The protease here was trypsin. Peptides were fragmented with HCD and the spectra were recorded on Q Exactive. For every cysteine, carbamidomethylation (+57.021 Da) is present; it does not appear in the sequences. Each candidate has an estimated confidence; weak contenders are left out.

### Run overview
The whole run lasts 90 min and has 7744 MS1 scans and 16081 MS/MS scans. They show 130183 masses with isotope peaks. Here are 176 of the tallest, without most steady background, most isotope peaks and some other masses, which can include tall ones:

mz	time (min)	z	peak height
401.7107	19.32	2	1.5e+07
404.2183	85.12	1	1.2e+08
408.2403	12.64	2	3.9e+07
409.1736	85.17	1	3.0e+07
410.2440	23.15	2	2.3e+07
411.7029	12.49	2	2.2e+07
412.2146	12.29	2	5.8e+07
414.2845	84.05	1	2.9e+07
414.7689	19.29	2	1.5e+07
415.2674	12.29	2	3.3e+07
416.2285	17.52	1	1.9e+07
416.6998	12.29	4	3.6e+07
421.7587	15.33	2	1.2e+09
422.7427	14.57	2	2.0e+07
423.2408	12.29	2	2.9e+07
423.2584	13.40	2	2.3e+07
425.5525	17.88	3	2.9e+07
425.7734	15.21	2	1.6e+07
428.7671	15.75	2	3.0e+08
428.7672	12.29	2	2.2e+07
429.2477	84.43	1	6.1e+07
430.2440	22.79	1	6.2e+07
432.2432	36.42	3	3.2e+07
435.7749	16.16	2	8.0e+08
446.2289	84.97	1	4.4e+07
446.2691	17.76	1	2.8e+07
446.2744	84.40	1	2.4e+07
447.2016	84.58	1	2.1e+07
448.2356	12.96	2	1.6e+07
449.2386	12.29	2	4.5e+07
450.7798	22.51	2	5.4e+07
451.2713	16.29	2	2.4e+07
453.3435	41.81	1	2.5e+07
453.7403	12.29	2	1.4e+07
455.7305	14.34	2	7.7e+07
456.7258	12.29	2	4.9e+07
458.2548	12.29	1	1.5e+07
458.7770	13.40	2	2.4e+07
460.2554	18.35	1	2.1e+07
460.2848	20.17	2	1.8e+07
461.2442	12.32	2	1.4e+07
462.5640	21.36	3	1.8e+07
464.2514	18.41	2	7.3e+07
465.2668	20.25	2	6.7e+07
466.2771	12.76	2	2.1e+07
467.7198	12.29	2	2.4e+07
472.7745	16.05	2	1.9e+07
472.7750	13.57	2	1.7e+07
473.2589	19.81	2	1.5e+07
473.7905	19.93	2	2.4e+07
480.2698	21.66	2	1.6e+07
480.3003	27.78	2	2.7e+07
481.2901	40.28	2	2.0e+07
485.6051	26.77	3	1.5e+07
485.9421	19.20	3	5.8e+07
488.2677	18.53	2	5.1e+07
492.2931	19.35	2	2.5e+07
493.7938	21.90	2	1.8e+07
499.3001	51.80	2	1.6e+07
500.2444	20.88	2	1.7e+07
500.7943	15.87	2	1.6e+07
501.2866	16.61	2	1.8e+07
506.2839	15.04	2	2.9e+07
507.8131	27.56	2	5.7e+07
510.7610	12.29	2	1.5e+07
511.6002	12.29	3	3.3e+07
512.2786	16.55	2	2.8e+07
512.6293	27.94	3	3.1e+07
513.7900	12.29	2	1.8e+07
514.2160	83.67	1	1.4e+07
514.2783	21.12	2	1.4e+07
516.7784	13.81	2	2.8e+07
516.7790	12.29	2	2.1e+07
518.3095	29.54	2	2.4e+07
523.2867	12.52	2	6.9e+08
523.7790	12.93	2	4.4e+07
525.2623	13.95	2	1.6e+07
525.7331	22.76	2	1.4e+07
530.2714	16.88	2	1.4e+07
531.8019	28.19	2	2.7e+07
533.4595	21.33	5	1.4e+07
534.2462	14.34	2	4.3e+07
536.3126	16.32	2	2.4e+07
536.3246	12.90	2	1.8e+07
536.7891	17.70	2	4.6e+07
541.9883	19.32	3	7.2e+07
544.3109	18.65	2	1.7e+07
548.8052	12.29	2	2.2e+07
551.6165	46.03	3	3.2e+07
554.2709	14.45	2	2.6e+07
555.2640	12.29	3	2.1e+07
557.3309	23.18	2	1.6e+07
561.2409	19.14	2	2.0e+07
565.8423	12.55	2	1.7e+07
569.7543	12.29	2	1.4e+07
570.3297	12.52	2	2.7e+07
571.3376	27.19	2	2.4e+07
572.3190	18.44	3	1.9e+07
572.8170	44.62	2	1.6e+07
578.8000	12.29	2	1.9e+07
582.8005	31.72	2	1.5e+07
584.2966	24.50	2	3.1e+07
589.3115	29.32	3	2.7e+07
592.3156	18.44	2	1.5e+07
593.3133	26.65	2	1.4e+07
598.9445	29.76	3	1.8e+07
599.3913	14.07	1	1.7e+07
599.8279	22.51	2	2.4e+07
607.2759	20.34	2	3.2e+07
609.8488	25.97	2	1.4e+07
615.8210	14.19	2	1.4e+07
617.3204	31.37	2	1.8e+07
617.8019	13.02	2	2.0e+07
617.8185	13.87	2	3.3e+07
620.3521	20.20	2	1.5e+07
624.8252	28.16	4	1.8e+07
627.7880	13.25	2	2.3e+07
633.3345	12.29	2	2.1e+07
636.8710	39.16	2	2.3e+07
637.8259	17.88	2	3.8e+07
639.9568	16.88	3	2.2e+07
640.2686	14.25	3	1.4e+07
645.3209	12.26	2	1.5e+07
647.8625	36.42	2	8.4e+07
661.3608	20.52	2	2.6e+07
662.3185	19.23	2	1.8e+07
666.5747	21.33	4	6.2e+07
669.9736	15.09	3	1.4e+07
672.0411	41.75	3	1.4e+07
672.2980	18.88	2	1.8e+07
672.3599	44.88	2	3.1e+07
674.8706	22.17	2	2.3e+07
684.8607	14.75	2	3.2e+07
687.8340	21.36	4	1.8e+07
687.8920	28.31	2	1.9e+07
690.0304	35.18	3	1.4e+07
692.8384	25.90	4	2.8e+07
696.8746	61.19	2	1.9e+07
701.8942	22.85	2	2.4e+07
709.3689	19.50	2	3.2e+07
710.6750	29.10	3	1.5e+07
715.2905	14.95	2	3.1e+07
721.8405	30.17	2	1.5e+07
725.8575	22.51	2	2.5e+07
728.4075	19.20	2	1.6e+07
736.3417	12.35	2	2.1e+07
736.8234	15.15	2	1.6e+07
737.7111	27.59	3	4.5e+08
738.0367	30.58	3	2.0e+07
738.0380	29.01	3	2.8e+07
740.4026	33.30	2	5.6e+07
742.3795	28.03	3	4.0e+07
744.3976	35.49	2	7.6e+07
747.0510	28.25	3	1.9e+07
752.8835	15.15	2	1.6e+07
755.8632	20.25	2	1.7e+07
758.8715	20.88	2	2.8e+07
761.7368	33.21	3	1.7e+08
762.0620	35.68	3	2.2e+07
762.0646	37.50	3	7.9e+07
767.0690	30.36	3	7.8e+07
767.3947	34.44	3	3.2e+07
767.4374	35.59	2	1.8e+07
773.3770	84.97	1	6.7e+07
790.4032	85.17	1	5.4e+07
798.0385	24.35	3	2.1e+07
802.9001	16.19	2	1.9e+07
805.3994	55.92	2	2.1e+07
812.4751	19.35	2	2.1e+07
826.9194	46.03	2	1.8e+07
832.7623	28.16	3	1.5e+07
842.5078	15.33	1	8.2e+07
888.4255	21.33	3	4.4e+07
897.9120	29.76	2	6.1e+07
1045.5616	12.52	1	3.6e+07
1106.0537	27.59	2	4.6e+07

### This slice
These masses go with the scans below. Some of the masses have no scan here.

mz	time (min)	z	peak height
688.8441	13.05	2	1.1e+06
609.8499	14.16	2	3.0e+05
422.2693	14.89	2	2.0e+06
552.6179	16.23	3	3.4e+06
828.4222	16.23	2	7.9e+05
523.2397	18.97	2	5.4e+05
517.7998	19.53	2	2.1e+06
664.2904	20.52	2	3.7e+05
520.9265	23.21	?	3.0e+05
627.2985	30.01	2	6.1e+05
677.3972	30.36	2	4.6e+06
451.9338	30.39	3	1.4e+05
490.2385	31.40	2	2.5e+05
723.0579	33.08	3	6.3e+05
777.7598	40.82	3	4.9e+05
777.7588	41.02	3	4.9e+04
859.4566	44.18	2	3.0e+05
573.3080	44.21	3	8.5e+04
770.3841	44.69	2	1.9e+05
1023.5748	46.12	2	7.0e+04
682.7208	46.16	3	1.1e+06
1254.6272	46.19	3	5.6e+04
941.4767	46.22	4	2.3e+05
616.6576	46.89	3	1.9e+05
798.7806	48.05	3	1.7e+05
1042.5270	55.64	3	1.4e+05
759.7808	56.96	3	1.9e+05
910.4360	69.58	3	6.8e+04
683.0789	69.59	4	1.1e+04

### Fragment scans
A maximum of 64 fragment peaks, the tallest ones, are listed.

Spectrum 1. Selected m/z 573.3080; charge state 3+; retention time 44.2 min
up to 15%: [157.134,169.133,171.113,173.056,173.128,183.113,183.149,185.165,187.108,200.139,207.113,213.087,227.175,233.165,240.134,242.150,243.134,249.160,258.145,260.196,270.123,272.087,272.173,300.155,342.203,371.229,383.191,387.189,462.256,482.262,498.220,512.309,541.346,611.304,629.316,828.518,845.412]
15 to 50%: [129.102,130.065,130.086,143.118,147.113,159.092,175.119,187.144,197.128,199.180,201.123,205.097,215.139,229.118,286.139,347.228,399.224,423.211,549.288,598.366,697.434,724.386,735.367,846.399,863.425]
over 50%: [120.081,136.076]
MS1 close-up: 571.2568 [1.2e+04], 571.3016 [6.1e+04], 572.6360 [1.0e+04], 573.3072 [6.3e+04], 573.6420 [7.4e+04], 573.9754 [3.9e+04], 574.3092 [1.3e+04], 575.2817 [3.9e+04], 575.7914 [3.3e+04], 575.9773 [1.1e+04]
Fragment annotation: 147.113 y1 +K; 260.196 y2 +I; 347.228 y3 +S; 462.256 y4 +D; 549.288 y5 +S; 735.367 y6 +W; 863.425 y7 +Q; 227.175 b2 +LL; 342.203 b3 +D; 399.224 b4 +G; 512.309 b5 +L; 129.102 y1-H2O; 130.086 y1-NH3; 845.412 y7-H2O; 846.399 y7-NH3; 423.211 y7-H2O++; 724.386 b7-H2O; 199.180 a2; 371.229 a4; 286.139 internal LDG; 300.155 internal GLE; 159.092 imm W
Ranked matches:
1. LLDGLETIQWSDSIK (0.99)

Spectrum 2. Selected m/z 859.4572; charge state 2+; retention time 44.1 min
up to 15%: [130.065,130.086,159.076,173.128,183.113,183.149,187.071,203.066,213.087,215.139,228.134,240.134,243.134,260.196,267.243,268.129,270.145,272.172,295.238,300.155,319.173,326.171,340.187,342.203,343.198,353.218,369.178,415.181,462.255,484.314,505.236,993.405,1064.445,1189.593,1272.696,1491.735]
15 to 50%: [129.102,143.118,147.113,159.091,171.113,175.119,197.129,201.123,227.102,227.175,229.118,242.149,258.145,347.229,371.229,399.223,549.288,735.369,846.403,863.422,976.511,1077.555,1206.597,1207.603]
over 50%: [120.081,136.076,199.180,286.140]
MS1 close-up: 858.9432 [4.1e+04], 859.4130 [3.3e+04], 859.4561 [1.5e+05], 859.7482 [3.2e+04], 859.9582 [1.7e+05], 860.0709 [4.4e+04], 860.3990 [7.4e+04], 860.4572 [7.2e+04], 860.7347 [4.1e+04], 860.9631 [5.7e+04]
The same neutral mass as scan 1, in a different charge state and at about the same time. Shared peaks include scan 1's b4, y1, y2, y3, y4, y5, y6 and y7.
Fragment annotation: 147.113 y1 +K; 260.196 y2 +I; 347.229 y3 +S; 462.255 y4 +D; 549.288 y5 +S; 735.369 y6 +W; 863.422 y7 +Q; 976.511 y8 +I; 1077.555 y9 +T; 1206.597 y10 +E; 1491.735 y13 +DGL; 227.175 b2 +LL; 342.203 b3 +D; 399.223 b4 +G; 129.102 y1-H2O; 130.086 y1-NH3; 846.403 y7-NH3; 199.180 a2; 371.229 a4; 286.140 internal LDG; 300.155 internal GLE; 343.198 internal TIQ; 415.181 internal DGLE; 159.091 imm W; 1207.603 y10 iso1
Ranked matches:
1. LLDGLETIQWSDSIK (0.99)

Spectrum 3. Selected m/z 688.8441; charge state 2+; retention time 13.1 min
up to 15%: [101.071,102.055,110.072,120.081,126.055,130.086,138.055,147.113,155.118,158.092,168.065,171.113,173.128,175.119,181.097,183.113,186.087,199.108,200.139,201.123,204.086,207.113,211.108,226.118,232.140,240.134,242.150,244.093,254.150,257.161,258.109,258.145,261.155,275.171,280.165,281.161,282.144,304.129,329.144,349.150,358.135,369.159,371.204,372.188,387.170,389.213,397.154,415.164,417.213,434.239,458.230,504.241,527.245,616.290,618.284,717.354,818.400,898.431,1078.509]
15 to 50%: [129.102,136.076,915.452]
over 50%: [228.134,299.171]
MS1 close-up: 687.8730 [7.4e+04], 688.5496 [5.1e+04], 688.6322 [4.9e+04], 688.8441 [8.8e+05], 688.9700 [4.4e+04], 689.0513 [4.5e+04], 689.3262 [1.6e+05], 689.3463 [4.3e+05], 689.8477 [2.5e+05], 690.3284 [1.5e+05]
Fragment annotation: 147.113 y1 +K; 261.155 y2 +N; 389.213 y3 +Q; 504.241 y4 +D; 618.284 y5 +N; 717.354 y6 +V; 818.400 y7 +T; 915.452 y8 +P; 458.230 y8++; 1078.509 y9 +Y; 228.134 b2 +LN; 299.171 b3 +A; 129.102 y1-H2O; 130.086 y1-NH3; 371.204 y3-H2O; 372.188 y3-NH3; 898.431 y8-NH3; 211.108 b2-NH3; 281.161 b3-H2O; 282.144 b3-NH3; 200.139 a2; 158.092 internal NA-CO; 171.113 internal PT-CO; 173.128 internal TV-CO; 181.097 internal PT-H2O; 183.113 internal TV-H2O; 186.087 internal NA; 199.108 internal PT; 201.123 internal TV; 244.093 internal DQ; 329.144 internal VND; 349.150 internal NAY; 358.135 internal NDQ; 527.245 internal PTVND; 101.071 imm Q; 136.076 imm Y
Ranked matches:
1. LNAYPTVNDQNK (0.99)

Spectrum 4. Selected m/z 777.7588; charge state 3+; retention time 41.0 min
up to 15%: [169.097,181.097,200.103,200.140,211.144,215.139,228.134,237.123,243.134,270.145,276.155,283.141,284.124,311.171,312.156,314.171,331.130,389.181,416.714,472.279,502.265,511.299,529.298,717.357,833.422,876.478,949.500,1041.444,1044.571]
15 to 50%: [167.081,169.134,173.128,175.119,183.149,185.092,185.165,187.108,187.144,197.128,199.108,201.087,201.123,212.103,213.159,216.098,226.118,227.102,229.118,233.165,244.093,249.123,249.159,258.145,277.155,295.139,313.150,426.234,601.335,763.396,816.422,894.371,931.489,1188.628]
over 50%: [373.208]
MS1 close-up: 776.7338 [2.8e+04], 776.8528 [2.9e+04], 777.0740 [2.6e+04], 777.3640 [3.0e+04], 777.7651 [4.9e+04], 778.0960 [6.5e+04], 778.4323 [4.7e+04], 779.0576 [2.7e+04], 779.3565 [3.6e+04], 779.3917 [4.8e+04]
Fragment annotation: 276.155 y2 +EK; 373.208 y3 +P; 187.108 y3++; 472.279 y4 +V; 529.298 y5 +G; 763.396 y7 +YA; 876.478 y8 +L; 1188.628 y11 +PSQ; 416.714 b7++; 931.489 b8 +V; 1044.571 b9 +L; 258.145 y2-H2O; 313.150 b3-H2O; 228.134 internal AGV; 389.181 internal PQY; 426.234 internal PSQL; 502.265 internal PQYL; 601.335 internal PQYLV
Ranked matches:
1. DSKPQYLVLVPSQLYAGVPEK (0.99)

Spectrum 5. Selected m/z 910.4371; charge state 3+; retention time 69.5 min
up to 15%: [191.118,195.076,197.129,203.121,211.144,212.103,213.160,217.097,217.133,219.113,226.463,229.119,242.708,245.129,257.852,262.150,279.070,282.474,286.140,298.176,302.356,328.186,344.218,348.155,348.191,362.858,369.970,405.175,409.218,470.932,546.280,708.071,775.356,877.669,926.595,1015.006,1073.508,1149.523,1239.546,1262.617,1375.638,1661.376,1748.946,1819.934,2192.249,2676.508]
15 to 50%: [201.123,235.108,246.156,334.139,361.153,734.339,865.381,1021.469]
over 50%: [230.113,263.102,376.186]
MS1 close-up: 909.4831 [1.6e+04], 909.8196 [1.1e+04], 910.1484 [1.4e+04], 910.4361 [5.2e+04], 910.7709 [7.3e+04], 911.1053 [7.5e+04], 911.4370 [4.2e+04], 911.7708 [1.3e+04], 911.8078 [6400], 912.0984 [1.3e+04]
Fragment annotation: 246.156 y2 +AR; 409.218 y3 +Y; 546.280 y4 +H; 734.339 y6 +GM; 865.381 y7 +M; 1021.469 y9 +GV; 1149.523 y10 +Q; 1262.617 y11 +L; 263.102 b2 +FD; 376.186 b3 +L; 235.108 a2; 348.191 a3; 191.118 internal FA-CO; 201.123 internal VT; 212.103 internal TQ-H2O; 213.160 internal LV; 219.113 internal FA; 229.119 internal DL; 230.113 internal TQ; 286.140 internal VGE; 328.186 internal DLV; 334.139 internal GEF; 348.155 internal EFA; 361.153 internal TQM; 405.175 internal GEFA
Ranked matches:
1. FDLVTQMVGEFAELQGVMGMHYAR (0.90)

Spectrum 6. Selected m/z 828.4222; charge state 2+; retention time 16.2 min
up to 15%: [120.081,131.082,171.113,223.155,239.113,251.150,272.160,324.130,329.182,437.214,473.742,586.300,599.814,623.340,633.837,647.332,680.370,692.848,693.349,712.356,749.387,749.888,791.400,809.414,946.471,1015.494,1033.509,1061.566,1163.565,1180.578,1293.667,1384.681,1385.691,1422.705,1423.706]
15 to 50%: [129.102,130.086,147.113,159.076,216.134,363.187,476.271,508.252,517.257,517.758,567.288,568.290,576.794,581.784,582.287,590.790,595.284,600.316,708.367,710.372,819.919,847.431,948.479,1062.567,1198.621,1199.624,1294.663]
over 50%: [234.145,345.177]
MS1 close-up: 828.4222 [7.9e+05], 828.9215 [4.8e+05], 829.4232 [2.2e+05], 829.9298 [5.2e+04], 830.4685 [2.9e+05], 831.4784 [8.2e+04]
Fragment annotation: nothing assigned
Ranked matches: unknown

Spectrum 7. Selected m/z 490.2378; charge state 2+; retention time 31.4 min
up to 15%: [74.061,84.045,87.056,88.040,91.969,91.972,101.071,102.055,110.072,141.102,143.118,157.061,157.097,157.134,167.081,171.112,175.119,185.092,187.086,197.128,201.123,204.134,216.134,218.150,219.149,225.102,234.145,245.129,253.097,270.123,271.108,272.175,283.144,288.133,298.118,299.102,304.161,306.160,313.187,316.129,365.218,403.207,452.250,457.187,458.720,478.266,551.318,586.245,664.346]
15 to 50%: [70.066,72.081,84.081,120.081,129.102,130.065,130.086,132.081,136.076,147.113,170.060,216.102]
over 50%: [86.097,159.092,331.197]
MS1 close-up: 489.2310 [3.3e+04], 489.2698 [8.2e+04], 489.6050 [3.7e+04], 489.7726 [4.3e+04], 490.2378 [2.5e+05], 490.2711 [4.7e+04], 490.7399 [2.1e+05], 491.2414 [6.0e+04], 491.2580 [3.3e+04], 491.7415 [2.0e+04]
Fragment annotation: 147.113 y1 +K; 234.145 y2 +S; 331.197 y3 +P; 478.266 y4 +F; 664.346 y5 +W; 316.129 b2 +WE; 129.102 y1-H2O; 130.086 y1-NH3; 216.134 y2-H2O; 313.187 y3-H2O; 298.118 b2-H2O; 288.133 a2; 70.066 imm P; 84.045 imm E-H2O; 84.081 imm K-NH3; 102.055 imm E; 120.081 imm F; 159.092 imm W
Ranked matches:
1. WEWFPSK (0.99)

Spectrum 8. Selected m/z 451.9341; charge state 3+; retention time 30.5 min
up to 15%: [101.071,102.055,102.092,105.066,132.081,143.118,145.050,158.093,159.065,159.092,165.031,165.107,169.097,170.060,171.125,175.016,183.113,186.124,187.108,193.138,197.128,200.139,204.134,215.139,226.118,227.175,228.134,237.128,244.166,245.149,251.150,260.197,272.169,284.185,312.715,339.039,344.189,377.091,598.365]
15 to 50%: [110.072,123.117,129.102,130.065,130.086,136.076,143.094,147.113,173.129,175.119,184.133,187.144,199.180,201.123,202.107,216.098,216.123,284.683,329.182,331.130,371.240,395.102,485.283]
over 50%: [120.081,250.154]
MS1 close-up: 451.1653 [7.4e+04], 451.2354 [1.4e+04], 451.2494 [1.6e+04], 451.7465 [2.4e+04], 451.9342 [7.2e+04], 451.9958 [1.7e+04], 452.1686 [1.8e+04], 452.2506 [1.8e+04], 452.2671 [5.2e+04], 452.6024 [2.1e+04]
Fragment annotation: 175.119 y1 +R; 371.240 y3 +PV; 186.124 y3++; 485.283 y4 +N; 598.365 y5 +L; 216.098 b2 +SQ; 329.182 b3 +I; 158.093 y1-NH3; 101.071 imm Q
Ranked matches:
1. SQIISLNLNPVR (0.99)

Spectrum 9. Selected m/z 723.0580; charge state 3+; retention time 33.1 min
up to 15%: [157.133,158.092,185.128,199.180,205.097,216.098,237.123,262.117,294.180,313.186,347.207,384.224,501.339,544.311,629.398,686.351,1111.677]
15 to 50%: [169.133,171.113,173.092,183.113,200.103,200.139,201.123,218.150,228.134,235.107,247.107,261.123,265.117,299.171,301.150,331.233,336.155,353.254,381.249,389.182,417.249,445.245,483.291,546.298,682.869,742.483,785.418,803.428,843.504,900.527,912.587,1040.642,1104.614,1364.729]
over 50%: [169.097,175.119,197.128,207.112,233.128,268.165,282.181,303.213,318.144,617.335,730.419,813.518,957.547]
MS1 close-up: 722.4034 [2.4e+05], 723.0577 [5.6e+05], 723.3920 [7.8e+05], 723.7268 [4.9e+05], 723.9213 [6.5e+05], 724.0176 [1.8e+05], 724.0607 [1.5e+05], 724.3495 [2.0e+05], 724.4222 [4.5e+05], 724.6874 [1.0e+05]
Fragment annotation: 175.119 y1 +R; 303.213 y2 +K; 546.298 y4 +NE; 617.335 y5 +A; 730.419 y6 +I; 843.504 y7 +I; 900.527 y8 +G; 957.547 y9 +G; 1104.614 y10 +F; 1364.729 y12 +PY; 682.869 y12++; 197.128 b2 +VP; 268.165 b3 +A; 381.249 b4 +L; 544.311 b5 +Y; 803.428 b8 +TAS; 158.092 y1-NH3; 785.418 b8-H2O; 169.133 a2; 353.254 a4; 157.133 internal AL-CO; 169.097 internal PA; 171.113 internal GI; 173.092 internal TA; 185.128 internal AL; 205.097 internal FG; 228.134 internal GGI; 233.128 internal PY-CO; 237.123 internal YT-CO; 247.107 internal YT-H2O; 261.123 internal PY; 262.117 internal FGG; 265.117 internal YT; 282.181 internal PAL; 299.171 internal IAN; 318.144 internal YTA-H2O; 336.155 internal YTA; 445.245 internal PALY
Ranked matches:
1. VPALYTASPYFGGIIANEKR (0.99)

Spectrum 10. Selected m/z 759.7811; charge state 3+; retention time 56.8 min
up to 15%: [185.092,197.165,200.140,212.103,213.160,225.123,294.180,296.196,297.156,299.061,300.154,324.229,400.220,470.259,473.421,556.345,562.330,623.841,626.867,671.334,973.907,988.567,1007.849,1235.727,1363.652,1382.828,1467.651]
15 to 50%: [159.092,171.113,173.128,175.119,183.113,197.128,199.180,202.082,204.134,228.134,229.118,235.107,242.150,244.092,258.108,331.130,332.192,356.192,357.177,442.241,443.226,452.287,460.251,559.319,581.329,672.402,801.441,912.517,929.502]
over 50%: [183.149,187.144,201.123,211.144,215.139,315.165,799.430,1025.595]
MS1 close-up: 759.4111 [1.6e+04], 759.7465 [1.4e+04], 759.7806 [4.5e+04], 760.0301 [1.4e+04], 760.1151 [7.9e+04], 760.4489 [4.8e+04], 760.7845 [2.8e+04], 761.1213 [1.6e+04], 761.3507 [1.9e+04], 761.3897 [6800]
Fragment annotation: 204.134 y2 +GK; 332.192 y3 +Q; 460.251 y4 +Q; 559.319 y5 +V; 672.402 y6 +I; 801.441 y7 +E; 929.502 y8 +Q; 626.867 y11++ +PLL; 556.345 b5; 799.430 b7 +QD; 400.220 b7++; 912.517 b8 +I; 1025.595 b9 +L; 1235.727 b11 +PL; 315.165 y3-NH3; 442.241 y4-H2O; 443.226 y4-NH3; 324.229 internal ILP; 356.192 internal NIQ; 357.177 internal IQD; 452.287 internal PLLQ; 470.259 internal IQDI; 581.329 internal PLLQE
Ranked matches:
1. KISNIQDILPLLQEIVQQGK (0.99)

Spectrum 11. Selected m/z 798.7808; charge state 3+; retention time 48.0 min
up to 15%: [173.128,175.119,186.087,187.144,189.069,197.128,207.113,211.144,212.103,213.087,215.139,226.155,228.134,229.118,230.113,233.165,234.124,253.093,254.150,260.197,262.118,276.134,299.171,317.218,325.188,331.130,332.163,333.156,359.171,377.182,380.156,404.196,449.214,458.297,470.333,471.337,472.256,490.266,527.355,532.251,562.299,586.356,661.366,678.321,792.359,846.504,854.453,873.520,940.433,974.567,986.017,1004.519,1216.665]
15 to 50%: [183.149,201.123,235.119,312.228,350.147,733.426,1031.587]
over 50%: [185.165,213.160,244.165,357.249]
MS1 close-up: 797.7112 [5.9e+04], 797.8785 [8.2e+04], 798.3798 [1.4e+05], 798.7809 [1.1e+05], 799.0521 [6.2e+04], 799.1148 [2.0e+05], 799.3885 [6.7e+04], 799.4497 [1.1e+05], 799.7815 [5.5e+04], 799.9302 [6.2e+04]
Fragment annotation: 244.165 y2 +PK; 357.249 y3 +L; 458.297 y4 +T; 586.356 y5 +Q; 733.426 y6 +F; 846.504 y7 +L; 1031.587 y9 +GQ; 213.160 b2 +LV; 312.228 b3 +V; 873.520 b8; 974.567 b9 +T; 1216.665 b11 +QN; 226.155 y2-H2O; 185.165 a2; 173.128 internal VT-CO; 183.149 internal LP-CO; 186.087 internal GQ; 187.144 internal TL-CO; 197.128 internal TL-H2O; 201.123 internal VT; 211.144 internal LP; 212.103 internal TQ-H2O; 215.139 internal TL; 230.113 internal TQ; 234.124 internal NF-CO; 235.119 internal PH; 253.093 internal HD; 262.118 internal NF; 276.134 internal FQ; 299.171 internal GQL; 333.156 internal FGQ; 350.147 internal PHD; 359.171 internal FQT-H2O; 377.182 internal FQT; 449.214 internal PHDV; 490.266 internal LFQT; 678.321 internal PHDVTQ
Ranked matches:
1. LVVLPHDVTQNFGQLFQTLPK (0.99)

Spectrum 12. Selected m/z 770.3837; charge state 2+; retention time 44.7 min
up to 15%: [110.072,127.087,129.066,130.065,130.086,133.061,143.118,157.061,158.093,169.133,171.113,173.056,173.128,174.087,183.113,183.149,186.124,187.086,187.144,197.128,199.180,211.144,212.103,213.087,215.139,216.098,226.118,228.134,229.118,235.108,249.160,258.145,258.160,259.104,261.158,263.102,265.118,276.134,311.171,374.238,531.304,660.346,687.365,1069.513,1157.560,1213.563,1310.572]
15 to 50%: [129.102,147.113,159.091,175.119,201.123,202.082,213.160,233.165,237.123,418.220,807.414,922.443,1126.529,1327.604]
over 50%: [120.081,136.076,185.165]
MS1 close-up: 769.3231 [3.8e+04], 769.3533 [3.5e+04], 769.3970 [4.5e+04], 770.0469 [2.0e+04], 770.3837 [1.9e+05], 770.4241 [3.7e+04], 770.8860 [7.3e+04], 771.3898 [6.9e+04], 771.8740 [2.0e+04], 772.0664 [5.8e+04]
Fragment annotation: 175.119 y1 +R; 418.220 y3 +GW; 531.304 y4 +L; 660.346 y5 +E; 807.414 y6 +F; 922.443 y7 +D; 1069.513 y8 +F; 1126.529 y9 +G; 1213.563 y10 +S; 1327.604 y11 +N; 213.160 b2 +VL; 158.093 y1-NH3; 1310.572 y11-NH3; 185.165 a2; 143.118 internal LG-CO; 171.113 internal LG; 174.087 internal NS-CO; 202.082 internal NS; 228.134 internal LN; 235.108 internal FD-CO; 259.104 internal NSG; 263.102 internal FD; 120.081 imm F; 159.091 imm W
Ranked matches:
1. VLNSGFDFELGWR (0.99)

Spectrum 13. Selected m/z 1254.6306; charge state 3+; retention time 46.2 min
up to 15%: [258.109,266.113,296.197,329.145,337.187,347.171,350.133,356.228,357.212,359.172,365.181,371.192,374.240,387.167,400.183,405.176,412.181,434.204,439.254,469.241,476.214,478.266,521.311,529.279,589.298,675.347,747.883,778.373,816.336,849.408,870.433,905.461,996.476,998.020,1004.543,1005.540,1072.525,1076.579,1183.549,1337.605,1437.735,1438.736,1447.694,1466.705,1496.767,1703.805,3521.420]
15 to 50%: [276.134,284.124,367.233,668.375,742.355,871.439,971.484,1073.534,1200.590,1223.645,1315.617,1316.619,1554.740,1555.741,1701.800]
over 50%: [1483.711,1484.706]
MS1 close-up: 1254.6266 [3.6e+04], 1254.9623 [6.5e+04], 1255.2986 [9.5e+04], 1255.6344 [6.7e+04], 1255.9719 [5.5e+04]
Fragment annotation: 374.240 y3 +QVK; 521.311 y4 +F; 668.375 y5 +F; 870.433 y7 +SD; 971.484 y8 +T; 1072.525 y9 +T; 1200.590 y10 +Q; 1315.617 y11 +D; 1483.711 y13 +PA; 742.355 y13++; 1554.740 y14 +A; 1701.800 y15 +F; 1004.543 b9; 1437.735 b13; 747.883 b14++ +G; 356.228 y3-H2O; 357.212 y3-NH3; 1183.549 y10-NH3; 296.197 b3-H2O; 367.233 b4-H2O; 258.109 internal EQ; 276.134 internal QF; 284.124 internal PAD; 329.145 internal DNV; 347.171 internal QFA; 350.133 internal SDF; 371.192 internal IEQ; 387.167 internal EQF-H2O; 400.183 internal DNVA; 405.176 internal EQF; 412.181 internal PADQ; 434.204 internal AFSQ; 439.254 internal PVIE; 476.214 internal EQFA; 1005.540 b9 iso1; 1316.619 y11 iso1; 1438.736 b13 iso1; 1484.706 y13 iso1; 1555.741 y14 iso1
Ranked matches:
1. ILSAYKDNVAFSQGPVIEQFAPADQTTSDFFQVK (0.90)

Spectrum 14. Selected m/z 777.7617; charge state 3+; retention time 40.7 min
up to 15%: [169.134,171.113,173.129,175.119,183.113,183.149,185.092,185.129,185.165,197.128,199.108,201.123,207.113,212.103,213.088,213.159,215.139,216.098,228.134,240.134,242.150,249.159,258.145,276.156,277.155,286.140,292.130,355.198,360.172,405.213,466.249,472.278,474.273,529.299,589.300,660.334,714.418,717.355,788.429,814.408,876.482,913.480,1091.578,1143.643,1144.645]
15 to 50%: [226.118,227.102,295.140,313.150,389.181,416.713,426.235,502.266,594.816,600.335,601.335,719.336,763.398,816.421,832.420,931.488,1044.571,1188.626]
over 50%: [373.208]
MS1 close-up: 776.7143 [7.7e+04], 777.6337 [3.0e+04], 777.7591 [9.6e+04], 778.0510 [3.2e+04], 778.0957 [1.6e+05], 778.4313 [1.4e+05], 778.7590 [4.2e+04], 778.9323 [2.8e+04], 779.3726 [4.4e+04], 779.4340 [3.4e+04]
The same precursor as scan 4 and at about the same time. Shared peaks include that scan's b9, y2, y3, y4, y5, y7, y8 and y11.
Fragment annotation: 276.156 y2 +EK; 373.208 y3 +P; 472.278 y4 +V; 529.299 y5 +G; 600.335 y6 +A; 763.398 y7 +Y; 876.482 y8 +L; 1091.578 y10 +SQ; 1188.626 y11 +P; 594.816 y11++; 719.336 b6; 360.172 b6++; 832.420 b7 +L; 416.713 b7++; 931.488 b8 +V; 466.249 b8++; 1044.571 b9 +L; 1143.643 b10 +V; 258.145 y2-H2O; 355.198 y3-H2O; 313.150 b3-H2O; 814.408 b7-H2O; 913.480 b8-H2O; 169.134 internal VP-CO; 185.092 internal PS; 185.165 internal LV-CO; 197.128 internal VP; 199.108 internal PE-CO; 213.159 internal LV; 216.098 internal SQ; 226.118 internal PQ; 227.102 internal PE; 228.134 internal AGV; 242.150 internal QL; 249.159 internal YL-CO; 277.155 internal YL; 292.130 internal QY; 389.181 internal PQY; 405.213 internal QYL; 426.235 internal PSQL; 502.266 internal PQYL; 589.300 internal PSQLY; 601.335 internal PQYLV; 660.334 internal PSQLYA; 714.418 internal PQYLVL; 1144.645 b10 iso1
Ranked matches:
1. DSKPQYLVLVPSQLYAGVPEK (0.99)

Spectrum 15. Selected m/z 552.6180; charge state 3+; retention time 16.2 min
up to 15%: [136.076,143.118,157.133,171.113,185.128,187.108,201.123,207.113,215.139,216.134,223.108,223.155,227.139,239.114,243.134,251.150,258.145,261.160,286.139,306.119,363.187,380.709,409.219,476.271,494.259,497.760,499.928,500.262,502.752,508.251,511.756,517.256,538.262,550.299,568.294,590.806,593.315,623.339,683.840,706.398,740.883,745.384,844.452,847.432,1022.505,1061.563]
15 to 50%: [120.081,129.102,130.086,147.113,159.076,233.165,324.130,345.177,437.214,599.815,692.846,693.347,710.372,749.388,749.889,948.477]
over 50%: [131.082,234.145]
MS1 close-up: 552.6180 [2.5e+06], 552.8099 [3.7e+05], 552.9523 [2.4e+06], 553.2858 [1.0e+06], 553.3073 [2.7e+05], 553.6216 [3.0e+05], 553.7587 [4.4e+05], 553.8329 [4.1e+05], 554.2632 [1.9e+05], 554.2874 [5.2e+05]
Fragment annotation: nothing assigned
Ranked matches: unidentified

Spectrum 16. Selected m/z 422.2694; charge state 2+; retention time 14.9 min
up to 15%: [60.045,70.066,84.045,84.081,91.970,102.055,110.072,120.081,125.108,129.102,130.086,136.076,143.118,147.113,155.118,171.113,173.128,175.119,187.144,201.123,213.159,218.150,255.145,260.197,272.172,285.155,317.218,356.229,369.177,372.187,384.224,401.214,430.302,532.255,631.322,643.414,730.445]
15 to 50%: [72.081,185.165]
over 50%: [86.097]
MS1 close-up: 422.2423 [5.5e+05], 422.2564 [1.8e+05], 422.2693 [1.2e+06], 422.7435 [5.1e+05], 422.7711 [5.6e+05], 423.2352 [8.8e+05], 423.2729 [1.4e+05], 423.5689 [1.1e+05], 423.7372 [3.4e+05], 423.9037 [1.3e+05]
Fragment annotation: 147.113 y1 +K; 260.197 y2 +I; 430.302 y4 +AV; 643.414 y7 +GGV; 730.445 y8 +S; 201.123 b2 +LS; 129.102 y1-H2O; 130.086 y1-NH3; 173.128 a2; 143.118 internal VA-CO; 171.113 internal VA; 185.165 internal VI-CO; 213.159 internal VI; 285.155 internal GGVA; 60.045 imm S; 72.081 imm V; 84.081 imm K-NH3; 86.097 imm L/I
Ranked matches:
1. LSGGVAVIK (0.75)

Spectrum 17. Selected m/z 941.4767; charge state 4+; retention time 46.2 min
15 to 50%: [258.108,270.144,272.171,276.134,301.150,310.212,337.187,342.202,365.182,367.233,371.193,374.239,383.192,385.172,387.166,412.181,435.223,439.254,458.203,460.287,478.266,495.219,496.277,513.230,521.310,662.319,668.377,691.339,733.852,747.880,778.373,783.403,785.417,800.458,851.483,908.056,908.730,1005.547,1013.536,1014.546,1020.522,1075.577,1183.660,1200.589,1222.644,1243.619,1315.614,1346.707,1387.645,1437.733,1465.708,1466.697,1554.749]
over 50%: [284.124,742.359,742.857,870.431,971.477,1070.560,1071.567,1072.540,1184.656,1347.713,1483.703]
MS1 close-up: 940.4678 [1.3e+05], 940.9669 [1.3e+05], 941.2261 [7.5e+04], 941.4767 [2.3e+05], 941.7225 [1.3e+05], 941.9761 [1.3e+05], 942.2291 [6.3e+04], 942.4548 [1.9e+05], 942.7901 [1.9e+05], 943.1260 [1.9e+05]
Fragment annotation: 374.239 y3 +QVK; 521.310 y4 +F; 668.377 y5 +F; 783.403 y6 +D; 870.431 y7 +S; 971.477 y8 +T; 1072.540 y9 +T; 1200.589 y10 +Q; 1315.614 y11 +D; 1483.703 y13 +PA; 742.359 y13++; 1554.749 y14 +A; 1075.577 b10; 1222.644 b11 +F; 1437.733 b13 +SQ; 747.880 b14++ +G; 1465.708 y13-H2O; 367.233 b4-H2O; 284.124 internal PAD; 310.212 internal PVI; 342.202 internal VIE; 371.193 internal IEQ; 412.181 internal PADQ; 435.223 internal LSAY; 439.254 internal PVIE; 513.230 internal PADQT; 742.857 y13++ iso1
Ranked matches:
1. ILSAYKDNVAFSQGPVIEQFAPADQTTSDFFQVK picked at isotope +1 (0.90)

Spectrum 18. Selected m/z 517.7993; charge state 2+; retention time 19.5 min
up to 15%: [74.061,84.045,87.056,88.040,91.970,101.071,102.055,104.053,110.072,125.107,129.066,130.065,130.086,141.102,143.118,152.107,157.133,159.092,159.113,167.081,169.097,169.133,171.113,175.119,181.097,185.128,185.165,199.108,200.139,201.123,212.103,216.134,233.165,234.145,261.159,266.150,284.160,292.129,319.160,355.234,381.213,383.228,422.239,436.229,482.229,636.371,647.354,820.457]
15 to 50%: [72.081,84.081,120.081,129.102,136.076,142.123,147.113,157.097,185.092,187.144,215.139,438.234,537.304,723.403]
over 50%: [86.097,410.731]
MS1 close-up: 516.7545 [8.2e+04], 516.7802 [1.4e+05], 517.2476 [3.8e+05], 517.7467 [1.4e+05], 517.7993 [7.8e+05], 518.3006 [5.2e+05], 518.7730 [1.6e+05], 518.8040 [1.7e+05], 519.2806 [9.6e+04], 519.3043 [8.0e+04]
Fragment annotation: 147.113 y1 +K; 234.145 y2 +S; 381.213 y3 +F; 438.234 y4 +G; 537.304 y5 +V; 636.371 y6 +V; 723.403 y7 +S; 820.457 y8 +P; 410.731 y8++; 215.139 b2 +LT; 129.102 y1-H2O; 130.086 y1-NH3; 216.134 y2-H2O; 187.144 a2; 157.097 internal VG; 167.081 internal PS-H2O; 171.113 internal TP-CO; 181.097 internal TP-H2O; 185.092 internal PS; 199.108 internal TP; 266.150 internal PSV-H2O; 284.160 internal PSV; 292.129 internal GFS; 383.228 internal PSVV; 72.081 imm V; 74.061 imm T; 84.081 imm K-NH3; 86.097 imm L/I; 120.081 imm F
Ranked matches:
1. LTPSVVGFSK (0.99)

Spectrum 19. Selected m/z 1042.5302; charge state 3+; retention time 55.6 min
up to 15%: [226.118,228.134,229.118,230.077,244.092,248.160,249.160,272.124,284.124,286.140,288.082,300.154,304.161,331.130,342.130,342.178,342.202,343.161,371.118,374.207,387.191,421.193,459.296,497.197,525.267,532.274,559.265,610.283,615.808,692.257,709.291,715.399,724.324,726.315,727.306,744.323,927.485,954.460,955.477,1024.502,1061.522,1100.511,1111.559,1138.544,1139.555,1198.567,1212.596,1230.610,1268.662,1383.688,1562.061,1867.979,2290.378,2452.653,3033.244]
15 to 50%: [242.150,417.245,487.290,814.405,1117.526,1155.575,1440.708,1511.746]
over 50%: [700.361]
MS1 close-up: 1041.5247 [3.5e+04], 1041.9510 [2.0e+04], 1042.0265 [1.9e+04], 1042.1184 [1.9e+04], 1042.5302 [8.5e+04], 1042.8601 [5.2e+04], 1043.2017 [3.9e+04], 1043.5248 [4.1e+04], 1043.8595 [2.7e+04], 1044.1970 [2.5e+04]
Fragment annotation: 304.161 y2 +ER; 417.245 y3 +I; 532.274 y4 +D; 700.361 y6 +PA; 814.405 y7 +N; 927.485 y8 +L; 1155.575 y10 +NN; 1268.662 y11 +I; 1383.688 y12 +D; 1440.708 y13 +G; 1511.746 y14 +A; 744.323 b9; 954.460 b11 +PL; 1117.526 b12 +Y; 1230.610 b13 +I; 1024.502 y9-NH3; 1138.544 y10-NH3; 726.315 b9-H2O; 727.306 b9-NH3; 1100.511 b12-NH3; 1212.596 b13-H2O; 228.134 internal IN; 229.118 internal ID; 244.092 internal AGD; 272.124 internal DGV; 284.124 internal PAD; 286.140 internal IDG; 300.154 internal ADI; 342.178 internal INN; 342.202 internal IID; 343.161 internal DIN; 374.207 internal PLY; 487.290 internal PLYI; 715.399 internal PLYIID; 1139.555 y10-NH3 iso1
Ranked matches:
1. GAGTNGNTAPLYIIDGVAGDINNLNPADIER (0.90)

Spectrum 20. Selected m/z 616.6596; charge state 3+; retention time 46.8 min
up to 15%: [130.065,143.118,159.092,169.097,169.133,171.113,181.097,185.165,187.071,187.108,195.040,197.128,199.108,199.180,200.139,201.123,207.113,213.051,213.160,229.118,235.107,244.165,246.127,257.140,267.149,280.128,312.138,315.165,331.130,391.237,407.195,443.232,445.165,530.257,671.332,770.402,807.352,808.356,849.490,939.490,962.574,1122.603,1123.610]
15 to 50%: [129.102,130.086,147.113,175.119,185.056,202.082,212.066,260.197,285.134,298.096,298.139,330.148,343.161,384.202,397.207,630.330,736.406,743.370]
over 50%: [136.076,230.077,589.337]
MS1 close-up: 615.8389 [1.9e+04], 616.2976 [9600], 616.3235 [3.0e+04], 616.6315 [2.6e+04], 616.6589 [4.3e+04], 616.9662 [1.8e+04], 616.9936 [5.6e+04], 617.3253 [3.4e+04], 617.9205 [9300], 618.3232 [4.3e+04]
Fragment annotation: 147.113 y1 +K; 260.197 y2 +L; 391.237 y3 +M; 589.337 y5 +PT; 736.406 y6 +F; 849.490 y7 +I; 962.574 y8 +I; 1122.603 y9 +C; 630.330 y10++ +H; 230.077 b2 +DN; 343.161 b3 +I; 129.102 y1-H2O; 130.086 y1-NH3; 212.066 b2-H2O; 213.051 b2-NH3; 202.082 a2; 315.165 a3; 312.138 internal PTM-H2O; 330.148 internal PTM; 384.202 internal VFH; 443.232 internal PTML; 445.165 internal FHC; 1123.610 y9 iso1
Ranked matches:
1. DNIVFHCIIFPTMLK (0.99)

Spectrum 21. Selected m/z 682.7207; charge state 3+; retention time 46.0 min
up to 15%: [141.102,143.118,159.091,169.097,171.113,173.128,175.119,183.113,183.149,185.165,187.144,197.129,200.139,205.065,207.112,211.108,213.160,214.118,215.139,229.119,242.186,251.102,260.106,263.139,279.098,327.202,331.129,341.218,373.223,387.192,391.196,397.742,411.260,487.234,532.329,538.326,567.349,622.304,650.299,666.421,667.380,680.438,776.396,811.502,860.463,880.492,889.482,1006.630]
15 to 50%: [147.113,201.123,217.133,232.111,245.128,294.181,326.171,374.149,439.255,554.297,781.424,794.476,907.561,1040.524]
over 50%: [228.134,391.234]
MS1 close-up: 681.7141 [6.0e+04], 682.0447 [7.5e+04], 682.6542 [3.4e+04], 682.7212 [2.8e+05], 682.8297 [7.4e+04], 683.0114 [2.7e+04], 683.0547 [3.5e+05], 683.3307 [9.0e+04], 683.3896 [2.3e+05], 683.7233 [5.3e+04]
Fragment annotation: 147.113 y1 +K; 294.181 y2 +F; 391.234 y3 +P; 554.297 y4 +Y; 667.380 y5 +L; 781.424 y6 +N; 880.492 y7 +V; 1040.524 y8 +C; 228.134 b2 +LN; 341.218 b3 +I; 794.476 b7; 397.742 b7++; 907.561 b8 +L; 1006.630 b9 +V; 373.223 y3-H2O; 211.108 b2-NH3; 200.139 a2; 185.165 internal LV-CO; 201.123 internal ID-CO; 213.160 internal LV; 214.118 internal VN; 217.133 internal PF-CO; 229.119 internal ID; 232.111 internal VC-CO; 242.186 internal IK; 245.128 internal PF; 260.106 internal VC; 326.171 internal PID; 327.202 internal VNL; 374.149 internal CVN; 391.196 internal NLY; 439.255 internal PIDL; 487.234 internal CVNL; 538.326 internal PIDLV
Ranked matches:
1. LNIKPIDLVCVNLYPFK (0.99)

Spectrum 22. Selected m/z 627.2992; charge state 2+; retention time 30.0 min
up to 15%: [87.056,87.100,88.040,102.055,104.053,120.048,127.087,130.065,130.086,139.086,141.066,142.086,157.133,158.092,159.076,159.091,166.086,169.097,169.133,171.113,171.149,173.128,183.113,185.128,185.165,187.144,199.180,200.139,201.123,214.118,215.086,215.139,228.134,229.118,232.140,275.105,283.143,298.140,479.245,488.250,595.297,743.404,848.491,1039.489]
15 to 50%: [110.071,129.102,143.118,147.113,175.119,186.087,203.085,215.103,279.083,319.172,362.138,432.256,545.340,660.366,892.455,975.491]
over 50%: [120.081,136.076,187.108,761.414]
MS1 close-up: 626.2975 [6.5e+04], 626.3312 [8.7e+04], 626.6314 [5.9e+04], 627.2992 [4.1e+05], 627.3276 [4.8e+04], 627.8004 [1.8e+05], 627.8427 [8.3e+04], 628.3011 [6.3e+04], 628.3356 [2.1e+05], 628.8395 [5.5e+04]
Fragment annotation: 175.119 y1 +R; 232.140 y2 +G; 319.172 y3 +S; 432.256 y4 +I; 545.340 y5 +L; 660.366 y6 +D; 761.414 y7 +T; 892.455 y8 +M; 1039.489 y9 +M[+15.9949]; 215.103 b2 +DV; 362.138 b3 +M[+15.9949]; 158.092 y1-NH3; 743.404 y7-H2O; 975.491 y9-CH4SO; 298.140 b3-CH4SO; 88.040 a1; 187.108 a2; 595.297 parent-CH4SO++; 173.128 internal IS-CO; 183.113 internal IS-H2O; 201.123 internal IS; 229.118 internal DL; 279.083 internal M[+15.9949]M; 104.053 imm M
Ranked matches:
1. DVM[+15.9949]MTDLISGR (0.99)

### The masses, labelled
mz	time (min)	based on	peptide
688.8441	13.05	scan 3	LNAYPTVNDQNK
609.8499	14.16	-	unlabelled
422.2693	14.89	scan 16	LSGGVAVIK (uncertain)
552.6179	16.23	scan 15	unlabelled
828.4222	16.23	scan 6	unlabelled
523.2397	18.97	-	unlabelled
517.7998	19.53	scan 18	LTPSVVGFSK
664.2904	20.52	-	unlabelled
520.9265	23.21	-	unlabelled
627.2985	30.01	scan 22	DVM[+15.9949]MTDLISGR
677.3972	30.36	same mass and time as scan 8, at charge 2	SQIISLNLNPVR
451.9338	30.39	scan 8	SQIISLNLNPVR
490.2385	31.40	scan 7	WEWFPSK
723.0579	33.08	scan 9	VPALYTASPYFGGIIANEKR
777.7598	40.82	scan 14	DSKPQYLVLVPSQLYAGVPEK
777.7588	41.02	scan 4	DSKPQYLVLVPSQLYAGVPEK
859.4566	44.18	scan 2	LLDGLETIQWSDSIK
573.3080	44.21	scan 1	LLDGLETIQWSDSIK
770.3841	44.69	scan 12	VLNSGFDFELGWR
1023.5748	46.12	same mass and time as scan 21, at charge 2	LNIKPIDLVCVNLYPFK
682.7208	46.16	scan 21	LNIKPIDLVCVNLYPFK
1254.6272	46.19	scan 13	ILSAYKDNVAFSQGPVIEQFAPADQTTSDFFQVK
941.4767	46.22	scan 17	ILSAYKDNVAFSQGPVIEQFAPADQTTSDFFQVK picked at isotope +1
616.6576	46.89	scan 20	DNIVFHCIIFPTMLK
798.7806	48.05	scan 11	LVVLPHDVTQNFGQLFQTLPK
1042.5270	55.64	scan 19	GAGTNGNTAPLYIIDGVAGDINNLNPADIER
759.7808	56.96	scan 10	KISNIQDILPLLQEIVQQGK
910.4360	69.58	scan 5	FDLVTQMVGEFAELQGVMGMHYAR
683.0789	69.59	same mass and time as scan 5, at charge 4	FDLVTQMVGEFAELQGVMGMHYAR